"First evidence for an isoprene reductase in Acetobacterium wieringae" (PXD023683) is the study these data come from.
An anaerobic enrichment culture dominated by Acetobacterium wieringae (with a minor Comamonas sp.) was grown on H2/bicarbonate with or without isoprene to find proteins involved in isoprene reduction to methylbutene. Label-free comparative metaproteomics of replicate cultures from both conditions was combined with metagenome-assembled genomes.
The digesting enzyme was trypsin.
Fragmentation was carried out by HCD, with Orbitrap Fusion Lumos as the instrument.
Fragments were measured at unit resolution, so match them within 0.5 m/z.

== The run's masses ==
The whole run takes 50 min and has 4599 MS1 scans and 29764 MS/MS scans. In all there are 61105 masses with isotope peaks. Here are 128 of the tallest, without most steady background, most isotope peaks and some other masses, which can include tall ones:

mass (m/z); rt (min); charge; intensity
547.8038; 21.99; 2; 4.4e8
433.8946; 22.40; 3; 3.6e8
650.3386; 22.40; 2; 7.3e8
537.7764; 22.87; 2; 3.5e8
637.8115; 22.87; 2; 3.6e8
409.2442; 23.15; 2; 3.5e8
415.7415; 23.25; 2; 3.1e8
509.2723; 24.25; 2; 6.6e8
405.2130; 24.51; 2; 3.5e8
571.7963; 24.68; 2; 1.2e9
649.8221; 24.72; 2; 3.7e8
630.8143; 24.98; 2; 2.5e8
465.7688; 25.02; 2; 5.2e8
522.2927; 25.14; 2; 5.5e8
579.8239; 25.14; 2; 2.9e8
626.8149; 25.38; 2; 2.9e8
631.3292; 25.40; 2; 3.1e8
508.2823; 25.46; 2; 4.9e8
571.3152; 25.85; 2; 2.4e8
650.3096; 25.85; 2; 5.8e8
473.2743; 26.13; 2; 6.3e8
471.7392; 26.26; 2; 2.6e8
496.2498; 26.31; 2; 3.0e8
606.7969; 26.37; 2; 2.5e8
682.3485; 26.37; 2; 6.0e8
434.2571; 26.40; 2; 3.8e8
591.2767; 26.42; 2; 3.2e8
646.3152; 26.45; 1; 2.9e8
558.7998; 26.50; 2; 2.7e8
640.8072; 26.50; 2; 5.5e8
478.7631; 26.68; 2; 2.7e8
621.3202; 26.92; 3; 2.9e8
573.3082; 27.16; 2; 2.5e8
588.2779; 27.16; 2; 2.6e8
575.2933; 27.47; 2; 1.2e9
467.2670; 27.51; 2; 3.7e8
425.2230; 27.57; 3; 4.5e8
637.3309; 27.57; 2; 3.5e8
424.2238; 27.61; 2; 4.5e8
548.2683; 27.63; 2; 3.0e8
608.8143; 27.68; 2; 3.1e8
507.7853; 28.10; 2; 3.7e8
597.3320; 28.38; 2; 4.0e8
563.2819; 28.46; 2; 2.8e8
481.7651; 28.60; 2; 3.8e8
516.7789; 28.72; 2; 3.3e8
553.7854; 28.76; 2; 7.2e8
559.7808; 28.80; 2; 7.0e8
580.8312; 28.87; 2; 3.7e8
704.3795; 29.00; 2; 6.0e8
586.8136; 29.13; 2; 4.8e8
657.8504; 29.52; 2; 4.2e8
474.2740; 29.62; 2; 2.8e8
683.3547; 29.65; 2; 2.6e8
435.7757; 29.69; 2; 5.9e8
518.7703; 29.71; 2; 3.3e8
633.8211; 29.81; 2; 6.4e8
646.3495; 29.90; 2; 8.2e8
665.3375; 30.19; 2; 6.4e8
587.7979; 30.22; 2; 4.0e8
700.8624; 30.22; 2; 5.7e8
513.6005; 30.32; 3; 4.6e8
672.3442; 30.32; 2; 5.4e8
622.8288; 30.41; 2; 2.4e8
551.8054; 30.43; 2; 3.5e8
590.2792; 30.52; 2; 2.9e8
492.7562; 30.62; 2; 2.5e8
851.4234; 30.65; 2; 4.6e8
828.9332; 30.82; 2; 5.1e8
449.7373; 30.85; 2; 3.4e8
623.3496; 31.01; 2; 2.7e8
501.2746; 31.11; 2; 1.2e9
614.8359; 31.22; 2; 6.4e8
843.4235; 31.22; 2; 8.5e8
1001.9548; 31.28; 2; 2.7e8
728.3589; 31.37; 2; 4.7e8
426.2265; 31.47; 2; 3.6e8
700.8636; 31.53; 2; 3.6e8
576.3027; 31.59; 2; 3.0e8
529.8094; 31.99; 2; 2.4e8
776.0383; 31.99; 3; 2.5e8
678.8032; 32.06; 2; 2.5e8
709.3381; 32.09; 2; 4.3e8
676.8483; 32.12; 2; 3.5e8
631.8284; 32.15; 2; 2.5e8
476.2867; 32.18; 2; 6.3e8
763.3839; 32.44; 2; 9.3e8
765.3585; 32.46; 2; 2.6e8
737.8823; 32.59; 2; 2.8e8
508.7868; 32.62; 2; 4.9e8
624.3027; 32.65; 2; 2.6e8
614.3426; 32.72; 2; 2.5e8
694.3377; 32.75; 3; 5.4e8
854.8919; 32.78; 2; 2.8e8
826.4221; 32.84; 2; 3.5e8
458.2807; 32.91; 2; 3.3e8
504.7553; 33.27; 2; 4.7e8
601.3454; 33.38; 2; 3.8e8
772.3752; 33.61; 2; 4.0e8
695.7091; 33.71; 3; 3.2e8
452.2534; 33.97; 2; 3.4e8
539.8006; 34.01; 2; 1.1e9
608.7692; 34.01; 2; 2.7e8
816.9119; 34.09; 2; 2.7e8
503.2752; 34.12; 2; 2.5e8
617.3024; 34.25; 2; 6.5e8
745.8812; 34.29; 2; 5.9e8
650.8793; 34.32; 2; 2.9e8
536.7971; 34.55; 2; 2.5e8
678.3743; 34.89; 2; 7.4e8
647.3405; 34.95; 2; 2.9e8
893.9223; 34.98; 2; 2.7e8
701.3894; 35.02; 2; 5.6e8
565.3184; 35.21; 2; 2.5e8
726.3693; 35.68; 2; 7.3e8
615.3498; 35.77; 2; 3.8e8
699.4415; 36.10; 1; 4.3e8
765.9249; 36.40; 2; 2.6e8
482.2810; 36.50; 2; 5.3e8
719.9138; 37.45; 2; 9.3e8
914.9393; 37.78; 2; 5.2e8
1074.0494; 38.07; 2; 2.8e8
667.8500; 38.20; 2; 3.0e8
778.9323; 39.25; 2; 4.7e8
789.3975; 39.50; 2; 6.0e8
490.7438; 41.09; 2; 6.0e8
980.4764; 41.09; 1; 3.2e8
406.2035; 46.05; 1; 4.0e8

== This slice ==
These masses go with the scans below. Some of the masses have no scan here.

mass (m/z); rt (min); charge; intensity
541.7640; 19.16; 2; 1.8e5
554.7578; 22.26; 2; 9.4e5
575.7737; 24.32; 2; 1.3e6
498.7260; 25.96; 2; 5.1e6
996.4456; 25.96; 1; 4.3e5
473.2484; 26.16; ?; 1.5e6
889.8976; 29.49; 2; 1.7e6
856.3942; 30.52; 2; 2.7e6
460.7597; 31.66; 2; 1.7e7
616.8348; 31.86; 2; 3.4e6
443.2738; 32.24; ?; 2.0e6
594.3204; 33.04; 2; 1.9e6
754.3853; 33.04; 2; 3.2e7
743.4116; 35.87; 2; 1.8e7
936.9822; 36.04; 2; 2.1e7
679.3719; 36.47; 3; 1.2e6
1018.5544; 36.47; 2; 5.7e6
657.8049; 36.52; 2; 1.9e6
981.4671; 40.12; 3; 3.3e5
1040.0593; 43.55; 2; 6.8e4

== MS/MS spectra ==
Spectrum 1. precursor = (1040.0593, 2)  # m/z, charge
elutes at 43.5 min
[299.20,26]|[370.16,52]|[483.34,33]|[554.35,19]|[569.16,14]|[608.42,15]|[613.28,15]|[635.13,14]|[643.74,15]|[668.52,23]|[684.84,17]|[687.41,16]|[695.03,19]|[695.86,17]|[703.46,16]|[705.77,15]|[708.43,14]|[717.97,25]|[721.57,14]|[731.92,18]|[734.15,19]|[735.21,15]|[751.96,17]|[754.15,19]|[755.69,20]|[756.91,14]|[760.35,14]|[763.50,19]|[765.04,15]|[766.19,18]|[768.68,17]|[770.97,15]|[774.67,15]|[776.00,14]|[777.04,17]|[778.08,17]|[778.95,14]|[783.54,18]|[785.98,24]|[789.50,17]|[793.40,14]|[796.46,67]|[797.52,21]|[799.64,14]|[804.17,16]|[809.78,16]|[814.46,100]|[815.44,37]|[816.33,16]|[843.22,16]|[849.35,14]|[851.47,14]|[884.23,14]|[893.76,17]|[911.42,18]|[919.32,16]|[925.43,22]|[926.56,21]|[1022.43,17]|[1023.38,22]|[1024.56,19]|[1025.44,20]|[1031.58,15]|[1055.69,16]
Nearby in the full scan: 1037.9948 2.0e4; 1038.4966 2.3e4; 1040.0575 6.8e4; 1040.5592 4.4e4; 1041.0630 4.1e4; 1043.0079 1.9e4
Ranking:
1. (+43.01)-AIAALAENNLLQPGEEVGVK: 0.35
Fragment annotation:
y8 814.46
y8-H2O 796.46
b4 370.16
y8+i 815.44
b5 483.34
b3 299.20
b6 554.35
y14²⁺ 763.50
b9 911.42
y10 1055.69

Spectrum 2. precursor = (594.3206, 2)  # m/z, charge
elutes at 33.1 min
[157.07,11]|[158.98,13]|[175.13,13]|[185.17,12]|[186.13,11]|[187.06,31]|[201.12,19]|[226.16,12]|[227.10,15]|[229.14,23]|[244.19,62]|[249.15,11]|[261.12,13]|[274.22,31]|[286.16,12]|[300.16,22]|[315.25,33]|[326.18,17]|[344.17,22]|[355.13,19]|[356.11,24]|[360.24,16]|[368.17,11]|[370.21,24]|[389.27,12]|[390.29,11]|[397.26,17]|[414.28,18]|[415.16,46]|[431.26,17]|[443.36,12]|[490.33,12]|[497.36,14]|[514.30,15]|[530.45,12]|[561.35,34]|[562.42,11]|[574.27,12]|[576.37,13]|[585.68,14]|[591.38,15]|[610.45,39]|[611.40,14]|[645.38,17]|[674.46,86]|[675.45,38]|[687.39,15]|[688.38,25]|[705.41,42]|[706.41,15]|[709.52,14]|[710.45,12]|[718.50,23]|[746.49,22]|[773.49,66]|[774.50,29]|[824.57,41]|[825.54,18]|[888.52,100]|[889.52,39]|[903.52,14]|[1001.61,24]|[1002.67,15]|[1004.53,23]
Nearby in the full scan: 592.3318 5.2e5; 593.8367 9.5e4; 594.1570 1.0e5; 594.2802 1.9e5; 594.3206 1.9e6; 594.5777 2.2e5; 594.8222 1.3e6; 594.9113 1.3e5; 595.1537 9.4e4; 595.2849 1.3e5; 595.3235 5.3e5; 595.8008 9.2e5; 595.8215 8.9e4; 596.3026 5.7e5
Ranking:
1. ADLDVIM(+15.99)VAPK: 0.99
Fragment annotation:
y8 888.52
y6 674.46
y7 773.49
y2 244.19
b4 415.16
y8+i 889.52
y6+i 675.45
y5 561.35
y3 315.25
b2 187.06
y9 1001.61
b3 300.16
y4 414.28
y4-NH3 or b4-H2O 397.26
y9+i 1002.67
b5 514.30
y2-H2O 226.16
y5+i 562.42

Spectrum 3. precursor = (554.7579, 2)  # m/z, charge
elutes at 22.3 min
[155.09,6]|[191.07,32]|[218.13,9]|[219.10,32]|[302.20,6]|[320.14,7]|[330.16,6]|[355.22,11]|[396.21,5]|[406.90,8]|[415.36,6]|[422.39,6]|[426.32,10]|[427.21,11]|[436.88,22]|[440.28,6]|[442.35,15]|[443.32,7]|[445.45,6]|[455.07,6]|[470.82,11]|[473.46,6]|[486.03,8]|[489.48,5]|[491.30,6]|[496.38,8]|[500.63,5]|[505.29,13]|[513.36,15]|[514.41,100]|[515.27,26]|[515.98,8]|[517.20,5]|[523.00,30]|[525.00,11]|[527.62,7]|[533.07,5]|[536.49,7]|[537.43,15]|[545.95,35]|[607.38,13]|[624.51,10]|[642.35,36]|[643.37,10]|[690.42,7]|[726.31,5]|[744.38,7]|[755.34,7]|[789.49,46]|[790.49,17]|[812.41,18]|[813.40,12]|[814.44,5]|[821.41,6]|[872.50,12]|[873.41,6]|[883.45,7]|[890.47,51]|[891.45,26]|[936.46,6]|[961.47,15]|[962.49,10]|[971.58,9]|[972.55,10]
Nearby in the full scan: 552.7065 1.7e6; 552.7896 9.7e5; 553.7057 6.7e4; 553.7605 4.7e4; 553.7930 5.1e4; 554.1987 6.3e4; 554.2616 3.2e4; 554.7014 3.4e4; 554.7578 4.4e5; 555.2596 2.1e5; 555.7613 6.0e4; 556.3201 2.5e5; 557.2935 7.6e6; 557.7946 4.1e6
Ranking:
1. M(+15.99)ATFSEAHAK: 0.99
Fragment annotation:
y8 890.47
y7 789.49
y6 642.35
precursor-H2O²⁺ 545.95
b2 219.10
a2 191.07
y8-H2O²⁺ 436.88
y7+i 790.49
y9 961.47
y8-H2O 872.50
y3 355.22
y4 426.32
y6+i 643.37
y2 218.13
b3 320.14
b3-H2O 302.20
a7 726.31

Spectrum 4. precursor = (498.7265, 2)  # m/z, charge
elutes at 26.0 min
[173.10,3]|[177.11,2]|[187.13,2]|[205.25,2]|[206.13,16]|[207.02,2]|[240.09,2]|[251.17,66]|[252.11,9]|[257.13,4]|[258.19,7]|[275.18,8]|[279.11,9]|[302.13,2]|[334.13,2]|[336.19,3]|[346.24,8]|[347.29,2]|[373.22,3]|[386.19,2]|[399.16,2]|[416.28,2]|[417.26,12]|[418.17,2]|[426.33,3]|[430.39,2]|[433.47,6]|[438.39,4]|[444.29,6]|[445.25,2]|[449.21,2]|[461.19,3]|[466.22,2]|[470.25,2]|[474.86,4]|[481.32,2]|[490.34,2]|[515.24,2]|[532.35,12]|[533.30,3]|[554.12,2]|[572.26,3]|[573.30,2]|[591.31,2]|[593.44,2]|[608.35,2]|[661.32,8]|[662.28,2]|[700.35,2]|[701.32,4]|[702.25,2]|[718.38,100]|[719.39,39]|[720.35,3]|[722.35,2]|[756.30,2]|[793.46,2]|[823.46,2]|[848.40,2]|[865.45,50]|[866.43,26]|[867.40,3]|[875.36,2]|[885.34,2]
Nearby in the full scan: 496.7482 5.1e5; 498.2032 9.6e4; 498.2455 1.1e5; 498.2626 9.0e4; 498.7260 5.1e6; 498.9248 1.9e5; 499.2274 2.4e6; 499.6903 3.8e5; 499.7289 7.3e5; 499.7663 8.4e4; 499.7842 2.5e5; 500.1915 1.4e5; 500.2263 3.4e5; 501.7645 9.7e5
Ranking:
1. MFGEDAAQK: 0.99
Fragment annotation:
y7 718.38
a2 251.17
y8 865.45
y7+i 719.39
y8+i 866.43
y5 532.35
y4 417.26
b2 279.11
y6 661.32
y2 275.18
y3 346.24
y7-NH3 701.32
b3 336.19
y5+i 533.30
y6+i 662.28
y4+i 418.17
y7-NH3+i 702.25
y7-H2O 700.35
b7 722.35

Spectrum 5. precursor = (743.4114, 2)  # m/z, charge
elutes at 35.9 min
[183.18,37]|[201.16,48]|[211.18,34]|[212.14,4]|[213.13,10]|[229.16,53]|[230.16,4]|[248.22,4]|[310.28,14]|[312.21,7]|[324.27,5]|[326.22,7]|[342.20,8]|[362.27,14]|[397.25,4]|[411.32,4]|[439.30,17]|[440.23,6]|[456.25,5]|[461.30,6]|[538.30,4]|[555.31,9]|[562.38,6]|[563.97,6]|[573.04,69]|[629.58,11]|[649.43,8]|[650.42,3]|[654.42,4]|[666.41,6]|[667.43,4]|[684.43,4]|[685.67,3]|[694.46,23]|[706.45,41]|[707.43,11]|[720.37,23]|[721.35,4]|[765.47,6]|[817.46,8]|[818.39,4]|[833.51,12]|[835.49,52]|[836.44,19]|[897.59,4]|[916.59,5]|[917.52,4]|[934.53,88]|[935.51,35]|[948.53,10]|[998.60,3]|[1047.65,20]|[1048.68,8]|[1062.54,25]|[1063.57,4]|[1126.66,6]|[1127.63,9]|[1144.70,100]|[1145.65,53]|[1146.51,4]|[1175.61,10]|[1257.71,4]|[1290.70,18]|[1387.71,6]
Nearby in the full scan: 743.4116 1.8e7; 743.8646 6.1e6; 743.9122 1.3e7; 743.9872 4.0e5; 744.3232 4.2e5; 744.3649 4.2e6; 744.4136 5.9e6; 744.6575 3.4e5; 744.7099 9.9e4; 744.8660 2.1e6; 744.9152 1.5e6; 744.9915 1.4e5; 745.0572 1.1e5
Ranking:
1. DILPIVEGSTVNTK: 0.99
Fragment annotation:
y11 1144.70
y9 934.53
y11²⁺ 573.04
b2 229.16
y11+i 1145.65
y8 835.49
a2 201.16
y7 706.45
y9+i 935.51
b2-H2O 211.18
y10 1047.65
y8+i 836.44
b4 439.30
y3 362.27
y7+i 707.43
y12²⁺ 629.58
y11-NH3 1127.63
y6 649.43
b3 342.20
y10+i 1048.68
y8-H2O 817.46
y11-H2O 1126.66
y5 562.38
b4+i 440.23
y4 461.30
y11-H2O²⁺ 563.97
b3-H2O 324.27
y9-H2O 916.59
y2 248.22
y12 1257.71
a4 411.32
y6+i 650.42

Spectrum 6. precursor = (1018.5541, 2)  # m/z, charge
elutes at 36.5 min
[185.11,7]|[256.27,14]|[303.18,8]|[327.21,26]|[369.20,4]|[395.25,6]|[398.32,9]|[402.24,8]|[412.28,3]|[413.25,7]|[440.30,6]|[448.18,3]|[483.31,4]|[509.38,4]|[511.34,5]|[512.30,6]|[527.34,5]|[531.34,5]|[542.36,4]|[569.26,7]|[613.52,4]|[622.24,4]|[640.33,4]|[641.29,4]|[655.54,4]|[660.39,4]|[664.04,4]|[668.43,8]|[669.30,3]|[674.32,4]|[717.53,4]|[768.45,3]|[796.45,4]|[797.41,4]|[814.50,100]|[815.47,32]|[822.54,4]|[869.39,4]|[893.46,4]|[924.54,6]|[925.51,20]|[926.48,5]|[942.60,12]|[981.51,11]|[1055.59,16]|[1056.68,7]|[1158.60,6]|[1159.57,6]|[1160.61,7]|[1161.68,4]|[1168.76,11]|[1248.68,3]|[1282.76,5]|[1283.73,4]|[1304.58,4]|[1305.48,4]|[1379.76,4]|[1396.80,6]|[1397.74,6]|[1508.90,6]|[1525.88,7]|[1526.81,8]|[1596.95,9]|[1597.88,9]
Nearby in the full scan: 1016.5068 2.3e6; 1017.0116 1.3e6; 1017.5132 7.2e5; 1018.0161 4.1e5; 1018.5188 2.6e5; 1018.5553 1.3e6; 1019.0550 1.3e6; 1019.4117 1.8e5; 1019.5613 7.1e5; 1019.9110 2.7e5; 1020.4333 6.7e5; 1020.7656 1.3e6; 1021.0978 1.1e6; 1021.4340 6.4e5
Ranking:
1. AIAALAENNLLQPGEEVGVK: 0.99
Fragment annotation:
y8 814.50
y8+i 815.47
b4 327.21
y9-NH3 925.51
y10 1055.59
b3 256.27
y9 942.60
b10 981.51
y11 1168.76
y15 1596.95
y15+i 1597.88
y3 303.18
y4 402.24
y14+i 1526.81
y14 1525.88
b2 185.11
y10+i 1056.68
b5 440.30
y13 1396.80
y9-H2O 924.54
y13+i 1397.74
b6 511.34
y5 531.34
y12 1282.76
y8-NH3 797.41
y12+i 1283.73
y7 717.53
y13-NH3 1379.76
y8-H2O 796.45
a6 483.31
b7 640.33
y6 660.39
a5 412.28

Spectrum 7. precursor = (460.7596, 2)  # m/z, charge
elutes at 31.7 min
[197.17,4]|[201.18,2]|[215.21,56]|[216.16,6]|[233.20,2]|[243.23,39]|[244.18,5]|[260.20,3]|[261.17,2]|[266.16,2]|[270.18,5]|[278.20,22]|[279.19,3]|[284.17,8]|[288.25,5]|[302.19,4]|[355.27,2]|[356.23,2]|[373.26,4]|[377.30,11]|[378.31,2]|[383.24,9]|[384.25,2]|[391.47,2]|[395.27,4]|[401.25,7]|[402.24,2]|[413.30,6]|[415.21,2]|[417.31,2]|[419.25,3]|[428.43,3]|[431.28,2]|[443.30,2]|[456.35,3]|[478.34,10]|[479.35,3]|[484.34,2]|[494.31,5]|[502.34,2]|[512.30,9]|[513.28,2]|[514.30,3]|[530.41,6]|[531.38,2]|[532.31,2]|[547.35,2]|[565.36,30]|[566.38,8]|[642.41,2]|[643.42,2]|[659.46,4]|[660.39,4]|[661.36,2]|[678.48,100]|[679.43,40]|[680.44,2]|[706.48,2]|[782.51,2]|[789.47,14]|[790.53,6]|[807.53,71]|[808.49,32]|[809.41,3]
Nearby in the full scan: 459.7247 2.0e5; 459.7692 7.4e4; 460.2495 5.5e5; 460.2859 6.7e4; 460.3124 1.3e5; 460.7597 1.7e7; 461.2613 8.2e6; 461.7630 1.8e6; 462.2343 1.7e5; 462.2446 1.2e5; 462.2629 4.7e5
Ranking:
1. IELSTVMK: 0.99
Fragment annotation:
y6 678.48
y7 807.53
a2 215.21
y6+i 679.43
b2 243.23
y7+i 808.49
y5 565.36
y2 278.20
y7-H2O 789.47
y3 377.30
y4 478.34
y5+i 566.38
y6-H2O 660.39
y2-H2O 260.20
y4+i 479.35
y3+i 378.31
b4 443.30
b6 643.42

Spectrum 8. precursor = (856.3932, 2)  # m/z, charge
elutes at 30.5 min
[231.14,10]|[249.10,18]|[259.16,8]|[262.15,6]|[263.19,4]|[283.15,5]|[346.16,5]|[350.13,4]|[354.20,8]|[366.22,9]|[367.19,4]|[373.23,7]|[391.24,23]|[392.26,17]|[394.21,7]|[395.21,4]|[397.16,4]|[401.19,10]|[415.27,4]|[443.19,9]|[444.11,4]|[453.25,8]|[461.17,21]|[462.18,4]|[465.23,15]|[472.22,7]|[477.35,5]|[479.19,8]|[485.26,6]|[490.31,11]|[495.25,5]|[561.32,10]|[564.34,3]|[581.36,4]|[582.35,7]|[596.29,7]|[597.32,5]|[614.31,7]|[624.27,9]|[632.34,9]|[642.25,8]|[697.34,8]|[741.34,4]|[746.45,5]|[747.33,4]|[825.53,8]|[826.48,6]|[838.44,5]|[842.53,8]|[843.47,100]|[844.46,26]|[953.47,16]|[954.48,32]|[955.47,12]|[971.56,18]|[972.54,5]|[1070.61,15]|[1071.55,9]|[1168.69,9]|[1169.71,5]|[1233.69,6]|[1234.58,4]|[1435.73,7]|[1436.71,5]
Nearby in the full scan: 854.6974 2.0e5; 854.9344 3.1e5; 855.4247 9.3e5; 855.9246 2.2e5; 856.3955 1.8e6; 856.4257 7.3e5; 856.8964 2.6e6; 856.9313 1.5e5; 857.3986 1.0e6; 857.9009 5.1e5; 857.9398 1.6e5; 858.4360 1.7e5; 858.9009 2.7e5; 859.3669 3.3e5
Ranking:
1. EFSDYVQPNAAVEDK: 0.99
Fragment annotation:
y8 843.47
y9-NH3 954.48
y8+i 844.46
y3 391.24
b4-H2O 461.17
a2 249.10
y9 971.56
y9-H2O 953.47
y10 1070.61
y9-NH3+i 955.47
y4 490.31
y5 561.32
y10+i 1071.55
y6 632.34
b5-H2O 624.27
b5 642.25
b2-H2O 259.16
y8-H2O 825.53
b4 479.19
y3-H2O 373.23
y4-H2O 472.22
y13 1435.73
y11 1233.69
y2 262.15
y13+i 1436.71
y9+i 972.54
y7 746.45
b3-H2O 346.16
b6 741.34
y11+i 1234.58

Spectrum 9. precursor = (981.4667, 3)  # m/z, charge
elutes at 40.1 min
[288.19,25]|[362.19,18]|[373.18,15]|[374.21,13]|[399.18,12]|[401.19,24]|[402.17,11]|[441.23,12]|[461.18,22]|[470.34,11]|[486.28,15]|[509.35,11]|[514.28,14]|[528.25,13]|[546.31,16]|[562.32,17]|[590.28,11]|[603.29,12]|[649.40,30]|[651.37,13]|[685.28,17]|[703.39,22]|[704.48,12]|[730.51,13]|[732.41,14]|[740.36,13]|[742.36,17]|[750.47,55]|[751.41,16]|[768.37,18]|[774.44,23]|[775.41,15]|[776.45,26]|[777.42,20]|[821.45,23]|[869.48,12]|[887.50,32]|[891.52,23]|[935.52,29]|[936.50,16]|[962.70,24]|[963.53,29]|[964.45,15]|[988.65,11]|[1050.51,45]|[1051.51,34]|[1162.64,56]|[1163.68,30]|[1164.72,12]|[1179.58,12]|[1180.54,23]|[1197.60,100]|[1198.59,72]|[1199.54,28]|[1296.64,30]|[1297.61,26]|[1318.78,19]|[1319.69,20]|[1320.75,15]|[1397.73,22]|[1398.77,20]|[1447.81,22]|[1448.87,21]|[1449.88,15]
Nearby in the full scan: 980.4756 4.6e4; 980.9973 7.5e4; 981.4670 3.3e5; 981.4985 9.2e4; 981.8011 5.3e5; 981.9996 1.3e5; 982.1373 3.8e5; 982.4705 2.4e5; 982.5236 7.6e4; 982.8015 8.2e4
Ranking:
1. TSGQTDIAITAEDELTVFDNATSTGQTR: 0.99
Fragment annotation:
y11 1197.60
y11+i 1198.59
y7 750.47
y10 1050.51
y10+i 1051.51
b9 887.50
y6 649.40
y12 1296.64
y9 935.52
y12+i 1297.61
b8 774.44
y11-NH3 1180.54
y8 821.45
y4 461.18
y13 1397.73
b7 703.39
y13+i 1398.77
y5 562.32
b7-H2O 685.28
y7+i 751.41
y9+i 936.50
y7-H2O 732.41
b7+i 704.48
y11-H2O 1179.58
b6 590.28
b10 988.65

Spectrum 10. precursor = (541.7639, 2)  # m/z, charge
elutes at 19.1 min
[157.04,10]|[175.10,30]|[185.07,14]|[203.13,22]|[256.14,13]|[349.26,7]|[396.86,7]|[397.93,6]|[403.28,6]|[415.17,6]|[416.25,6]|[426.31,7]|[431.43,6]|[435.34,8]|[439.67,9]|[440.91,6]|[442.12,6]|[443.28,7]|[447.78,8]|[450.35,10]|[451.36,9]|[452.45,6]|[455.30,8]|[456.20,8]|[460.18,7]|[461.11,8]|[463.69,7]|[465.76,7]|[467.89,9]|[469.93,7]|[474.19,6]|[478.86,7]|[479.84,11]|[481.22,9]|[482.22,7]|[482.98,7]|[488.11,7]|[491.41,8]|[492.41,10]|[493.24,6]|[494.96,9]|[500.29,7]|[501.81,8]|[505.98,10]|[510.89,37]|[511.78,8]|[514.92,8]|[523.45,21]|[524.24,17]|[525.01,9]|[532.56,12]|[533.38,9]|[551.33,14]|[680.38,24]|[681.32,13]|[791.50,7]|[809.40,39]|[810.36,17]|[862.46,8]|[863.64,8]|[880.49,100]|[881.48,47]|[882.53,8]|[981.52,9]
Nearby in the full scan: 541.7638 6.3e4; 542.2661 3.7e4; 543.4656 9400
Ranking:
1. TTAEETTTTK: 0.99
Fragment annotation:
y8 880.49
y8+i 881.48
y7 809.40
a2 175.10
y6 680.38
b2 203.13
y7+i 810.36
y5 551.33
b2-H2O 185.07
b3-H2O 256.14
y6+i 681.32
y4 450.35
y9 981.52
y9²⁺ 491.41
y8-H2O 862.46
y3 349.26
y7-H2O 791.50
b4 403.28

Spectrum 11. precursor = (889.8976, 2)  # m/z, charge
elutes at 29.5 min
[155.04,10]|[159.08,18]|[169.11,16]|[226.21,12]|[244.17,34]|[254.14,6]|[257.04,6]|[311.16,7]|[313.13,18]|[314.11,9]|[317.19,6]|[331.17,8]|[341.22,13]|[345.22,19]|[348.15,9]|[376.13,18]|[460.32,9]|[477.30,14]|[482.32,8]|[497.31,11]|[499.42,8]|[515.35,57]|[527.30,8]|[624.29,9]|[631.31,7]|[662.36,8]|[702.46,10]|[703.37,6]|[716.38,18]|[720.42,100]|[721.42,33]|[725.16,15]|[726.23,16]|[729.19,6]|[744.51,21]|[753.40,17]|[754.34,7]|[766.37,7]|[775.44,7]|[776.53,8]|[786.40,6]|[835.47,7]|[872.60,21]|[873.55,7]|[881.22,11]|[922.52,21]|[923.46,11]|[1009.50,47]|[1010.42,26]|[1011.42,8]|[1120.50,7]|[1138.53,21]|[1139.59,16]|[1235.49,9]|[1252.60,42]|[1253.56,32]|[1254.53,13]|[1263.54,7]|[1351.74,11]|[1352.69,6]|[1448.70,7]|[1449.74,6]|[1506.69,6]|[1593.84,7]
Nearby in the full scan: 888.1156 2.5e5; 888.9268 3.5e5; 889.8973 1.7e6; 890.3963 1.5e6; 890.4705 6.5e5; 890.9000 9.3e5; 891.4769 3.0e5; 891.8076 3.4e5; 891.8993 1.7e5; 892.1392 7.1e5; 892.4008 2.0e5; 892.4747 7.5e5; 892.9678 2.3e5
Ranking:
1. WSGPVNESSDPYDTPK: 0.99
Fragment annotation:
y6 720.42
y9 1009.50
y11 1252.60
y2 244.17
y6+i 721.42
y11+i 1253.56
y9+i 1010.42
y10 1138.53
y8 922.52
y14-H2O²⁺ 744.51
y3 345.22
b3-H2O 313.13
b7-NH3 753.40
y10+i 1139.59
y13²⁺ 725.16
y2-H2O 226.21
precursor-H2O²⁺ 881.22
y12 1351.74
y8+i 923.46
y6-H2O 702.46
b6-NH3 624.29
y11-NH3 1235.49
y4 460.32
a5 499.42
b5 527.30
b3 331.17
y7 835.47
y10-H2O 1120.50
b7-NH3+i 754.34
y13 1448.70
y12+i 1352.69
y13+i 1449.74

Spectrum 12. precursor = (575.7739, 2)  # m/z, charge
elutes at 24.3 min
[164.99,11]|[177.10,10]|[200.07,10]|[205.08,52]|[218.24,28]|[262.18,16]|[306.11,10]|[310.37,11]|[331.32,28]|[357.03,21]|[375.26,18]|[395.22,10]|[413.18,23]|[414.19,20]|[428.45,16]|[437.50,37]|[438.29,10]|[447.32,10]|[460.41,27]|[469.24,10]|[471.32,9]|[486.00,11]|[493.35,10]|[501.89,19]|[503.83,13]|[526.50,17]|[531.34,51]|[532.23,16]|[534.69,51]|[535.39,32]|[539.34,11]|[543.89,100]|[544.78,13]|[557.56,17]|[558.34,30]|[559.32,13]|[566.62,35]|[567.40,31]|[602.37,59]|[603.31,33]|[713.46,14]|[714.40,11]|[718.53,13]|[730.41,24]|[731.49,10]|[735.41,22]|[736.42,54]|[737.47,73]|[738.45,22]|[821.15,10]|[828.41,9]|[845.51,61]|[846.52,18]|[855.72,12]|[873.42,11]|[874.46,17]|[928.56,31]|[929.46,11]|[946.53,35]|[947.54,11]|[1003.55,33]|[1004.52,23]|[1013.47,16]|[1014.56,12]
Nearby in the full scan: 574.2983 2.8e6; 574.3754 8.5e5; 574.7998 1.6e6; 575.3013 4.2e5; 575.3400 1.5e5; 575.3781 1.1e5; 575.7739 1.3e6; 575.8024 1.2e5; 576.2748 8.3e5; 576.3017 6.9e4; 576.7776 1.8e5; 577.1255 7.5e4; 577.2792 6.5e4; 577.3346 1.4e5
Ranking:
1. M(+15.99)GTDQAAELAK: 0.99
Fragment annotation:
y8 845.51
y6 602.37
b2 205.08
y5 531.34
precursor-H2O²⁺ 566.62
y9 946.53
y10 1003.55
y3 331.32
y2 218.24
y4 460.41
y7 730.41
y8+i 846.52
y7-NH3 713.46
y9+i 947.54
a2 177.10
b3 306.11
y7+i 731.49
y8-NH3 828.41

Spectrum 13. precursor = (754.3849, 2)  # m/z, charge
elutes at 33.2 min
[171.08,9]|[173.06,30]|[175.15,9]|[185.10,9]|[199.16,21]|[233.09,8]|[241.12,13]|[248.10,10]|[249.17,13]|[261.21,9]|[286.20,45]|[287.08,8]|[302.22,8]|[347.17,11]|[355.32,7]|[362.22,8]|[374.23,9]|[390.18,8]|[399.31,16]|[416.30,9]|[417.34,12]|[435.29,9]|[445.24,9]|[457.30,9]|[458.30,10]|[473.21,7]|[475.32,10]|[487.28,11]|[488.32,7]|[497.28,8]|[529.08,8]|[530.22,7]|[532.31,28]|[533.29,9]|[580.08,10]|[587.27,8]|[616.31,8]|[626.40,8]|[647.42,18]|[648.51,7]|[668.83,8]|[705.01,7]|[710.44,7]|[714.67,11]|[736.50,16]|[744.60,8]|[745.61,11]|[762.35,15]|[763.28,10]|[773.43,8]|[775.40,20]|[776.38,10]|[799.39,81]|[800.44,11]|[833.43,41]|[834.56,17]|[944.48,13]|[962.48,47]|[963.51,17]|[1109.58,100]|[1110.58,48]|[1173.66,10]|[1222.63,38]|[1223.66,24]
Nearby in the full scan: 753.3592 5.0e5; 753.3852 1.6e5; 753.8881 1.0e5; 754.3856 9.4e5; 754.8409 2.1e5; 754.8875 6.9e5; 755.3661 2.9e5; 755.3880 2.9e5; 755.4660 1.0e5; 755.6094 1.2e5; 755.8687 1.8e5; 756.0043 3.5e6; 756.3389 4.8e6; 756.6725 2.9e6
Ranking:
1. TAIIFEADDGQVTK: 0.99
Fragment annotation:
y10 1109.58
y10+i 1110.58
y9 962.48
b3 286.20
y8 833.43
y11 1222.63
b2 173.06
y5 532.31
y11+i 1223.66
y6 or a6 647.42
y9+i 963.51
y8+i 834.56
b4 399.31
y7 762.35
y9-H2O 944.48
y8²⁺ 417.34
y3 347.17
precursor-H2O²⁺ 745.61
y4 475.32
y4-NH3 458.30
y2 248.10
y4-H2O 457.30
y5+i 533.29
y12²⁺ 668.83

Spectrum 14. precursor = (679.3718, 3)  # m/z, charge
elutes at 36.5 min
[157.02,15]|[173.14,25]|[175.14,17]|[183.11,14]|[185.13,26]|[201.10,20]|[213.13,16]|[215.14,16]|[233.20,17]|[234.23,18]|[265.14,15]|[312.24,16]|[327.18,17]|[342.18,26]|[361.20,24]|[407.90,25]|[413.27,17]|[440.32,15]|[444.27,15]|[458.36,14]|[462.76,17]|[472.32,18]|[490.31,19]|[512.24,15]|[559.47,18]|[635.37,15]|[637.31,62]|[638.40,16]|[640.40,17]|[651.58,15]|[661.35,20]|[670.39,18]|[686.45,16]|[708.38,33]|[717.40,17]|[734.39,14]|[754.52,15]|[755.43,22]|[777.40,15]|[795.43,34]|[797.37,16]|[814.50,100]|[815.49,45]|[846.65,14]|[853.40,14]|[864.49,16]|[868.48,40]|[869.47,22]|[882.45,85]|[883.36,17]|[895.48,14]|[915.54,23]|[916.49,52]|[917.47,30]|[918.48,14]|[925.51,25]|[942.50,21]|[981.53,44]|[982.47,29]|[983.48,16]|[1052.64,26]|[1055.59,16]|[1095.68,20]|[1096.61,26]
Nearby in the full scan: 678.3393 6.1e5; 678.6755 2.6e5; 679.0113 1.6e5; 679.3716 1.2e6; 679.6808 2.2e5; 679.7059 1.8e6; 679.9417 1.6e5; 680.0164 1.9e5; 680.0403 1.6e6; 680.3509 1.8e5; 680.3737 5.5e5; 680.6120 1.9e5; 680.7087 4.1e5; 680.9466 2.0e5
Same neutral mass as scan 6, at another charge and at about the same time. The peaks in common include that scan's b4, b5, b7, b10, y7, y8, y9 and y10.
Ranking:
1. AIAALAENNLLQPGEEVGVK: 0.99
Fragment annotation:
y8 814.50
y8+i 815.49
b10 981.53
b9 868.48
b10+i 982.47
b2 185.13
y8²⁺ 407.90
y9-NH3 925.51
b9+i 869.47
y9 942.50
y7 717.40
b7 640.40
b4 327.18
y8-NH3 797.37
y10 1055.59
b5 440.32
b8 or y14-H2O²⁺ 754.52

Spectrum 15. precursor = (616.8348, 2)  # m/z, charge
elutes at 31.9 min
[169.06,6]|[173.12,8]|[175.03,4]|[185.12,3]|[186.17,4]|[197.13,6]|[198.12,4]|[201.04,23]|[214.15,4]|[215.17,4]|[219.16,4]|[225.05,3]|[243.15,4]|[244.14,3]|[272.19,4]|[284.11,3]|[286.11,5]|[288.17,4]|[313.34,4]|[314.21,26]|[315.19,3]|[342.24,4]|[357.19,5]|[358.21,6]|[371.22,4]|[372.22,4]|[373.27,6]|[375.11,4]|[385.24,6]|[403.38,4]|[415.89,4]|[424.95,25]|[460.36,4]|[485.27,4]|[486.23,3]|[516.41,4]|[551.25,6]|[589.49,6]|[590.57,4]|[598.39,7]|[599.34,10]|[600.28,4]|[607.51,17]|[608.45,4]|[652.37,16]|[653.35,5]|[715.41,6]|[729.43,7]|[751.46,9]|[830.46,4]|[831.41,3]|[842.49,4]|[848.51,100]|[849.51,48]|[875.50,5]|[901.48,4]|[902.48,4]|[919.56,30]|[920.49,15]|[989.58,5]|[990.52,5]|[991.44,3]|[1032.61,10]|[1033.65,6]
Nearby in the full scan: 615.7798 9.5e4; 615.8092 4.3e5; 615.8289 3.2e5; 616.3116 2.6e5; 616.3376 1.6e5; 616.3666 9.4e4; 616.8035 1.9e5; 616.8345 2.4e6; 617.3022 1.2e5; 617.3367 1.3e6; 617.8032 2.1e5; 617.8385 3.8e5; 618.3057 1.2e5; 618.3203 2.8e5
Ranking:
1. AEIAPVTFQTR: 0.99
Fragment annotation:
y7 848.51
y7+i 849.51
y8 919.56
b3 314.21
y7²⁺ 424.95
b2 201.04
y5 652.37
y8+i 920.49
y9 1032.61
y6 751.46
a2 173.12
b4 385.24
y9+i 1033.65
y4 551.25
a3 286.11
y5+i 653.35
a4 357.19
y7-H2O 830.46
y8-NH3 902.48
y8-H2O 901.48

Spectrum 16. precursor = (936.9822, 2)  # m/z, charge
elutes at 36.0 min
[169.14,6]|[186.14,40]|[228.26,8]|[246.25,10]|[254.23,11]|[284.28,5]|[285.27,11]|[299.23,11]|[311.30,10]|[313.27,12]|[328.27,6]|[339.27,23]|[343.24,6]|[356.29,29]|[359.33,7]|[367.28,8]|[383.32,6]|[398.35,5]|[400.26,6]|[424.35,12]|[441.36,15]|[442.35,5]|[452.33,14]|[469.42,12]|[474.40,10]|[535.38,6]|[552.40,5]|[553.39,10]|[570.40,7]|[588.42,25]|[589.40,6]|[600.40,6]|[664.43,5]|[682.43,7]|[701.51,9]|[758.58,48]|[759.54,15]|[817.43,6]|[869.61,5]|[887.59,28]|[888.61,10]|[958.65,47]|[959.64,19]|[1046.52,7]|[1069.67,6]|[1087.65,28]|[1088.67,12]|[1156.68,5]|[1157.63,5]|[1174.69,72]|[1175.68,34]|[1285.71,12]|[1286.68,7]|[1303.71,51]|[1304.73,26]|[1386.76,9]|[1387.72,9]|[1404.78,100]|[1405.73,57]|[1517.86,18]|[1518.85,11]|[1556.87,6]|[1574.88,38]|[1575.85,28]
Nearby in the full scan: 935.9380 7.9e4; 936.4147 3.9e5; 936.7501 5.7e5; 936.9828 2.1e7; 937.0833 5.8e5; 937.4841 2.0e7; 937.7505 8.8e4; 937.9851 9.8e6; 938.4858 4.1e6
Ranking: unassigned

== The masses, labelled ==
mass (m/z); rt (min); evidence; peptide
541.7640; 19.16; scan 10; TTAEETTTTK
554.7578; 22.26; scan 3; M(+15.99)ATFSEAHAK
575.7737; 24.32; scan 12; M(+15.99)GTDQAAELAK
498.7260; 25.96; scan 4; MFGEDAAQK
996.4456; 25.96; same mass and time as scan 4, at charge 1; MFGEDAAQK
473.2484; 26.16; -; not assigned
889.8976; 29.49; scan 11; WSGPVNESSDPYDTPK
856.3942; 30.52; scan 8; EFSDYVQPNAAVEDK
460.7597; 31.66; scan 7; IELSTVMK
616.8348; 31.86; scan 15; AEIAPVTFQTR
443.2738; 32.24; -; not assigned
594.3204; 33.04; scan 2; ADLDVIM(+15.99)VAPK
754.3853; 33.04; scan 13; TAIIFEADDGQVTK
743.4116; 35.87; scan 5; DILPIVEGSTVNTK
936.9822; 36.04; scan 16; not assigned
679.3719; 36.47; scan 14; AIAALAENNLLQPGEEVGVK
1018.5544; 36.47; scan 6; AIAALAENNLLQPGEEVGVK
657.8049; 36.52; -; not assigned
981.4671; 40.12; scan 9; TSGQTDIAITAEDELTVFDNATSTGQTR
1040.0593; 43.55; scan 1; (+43.01)-AIAALAENNLLQPGEEVGVK (only a guess)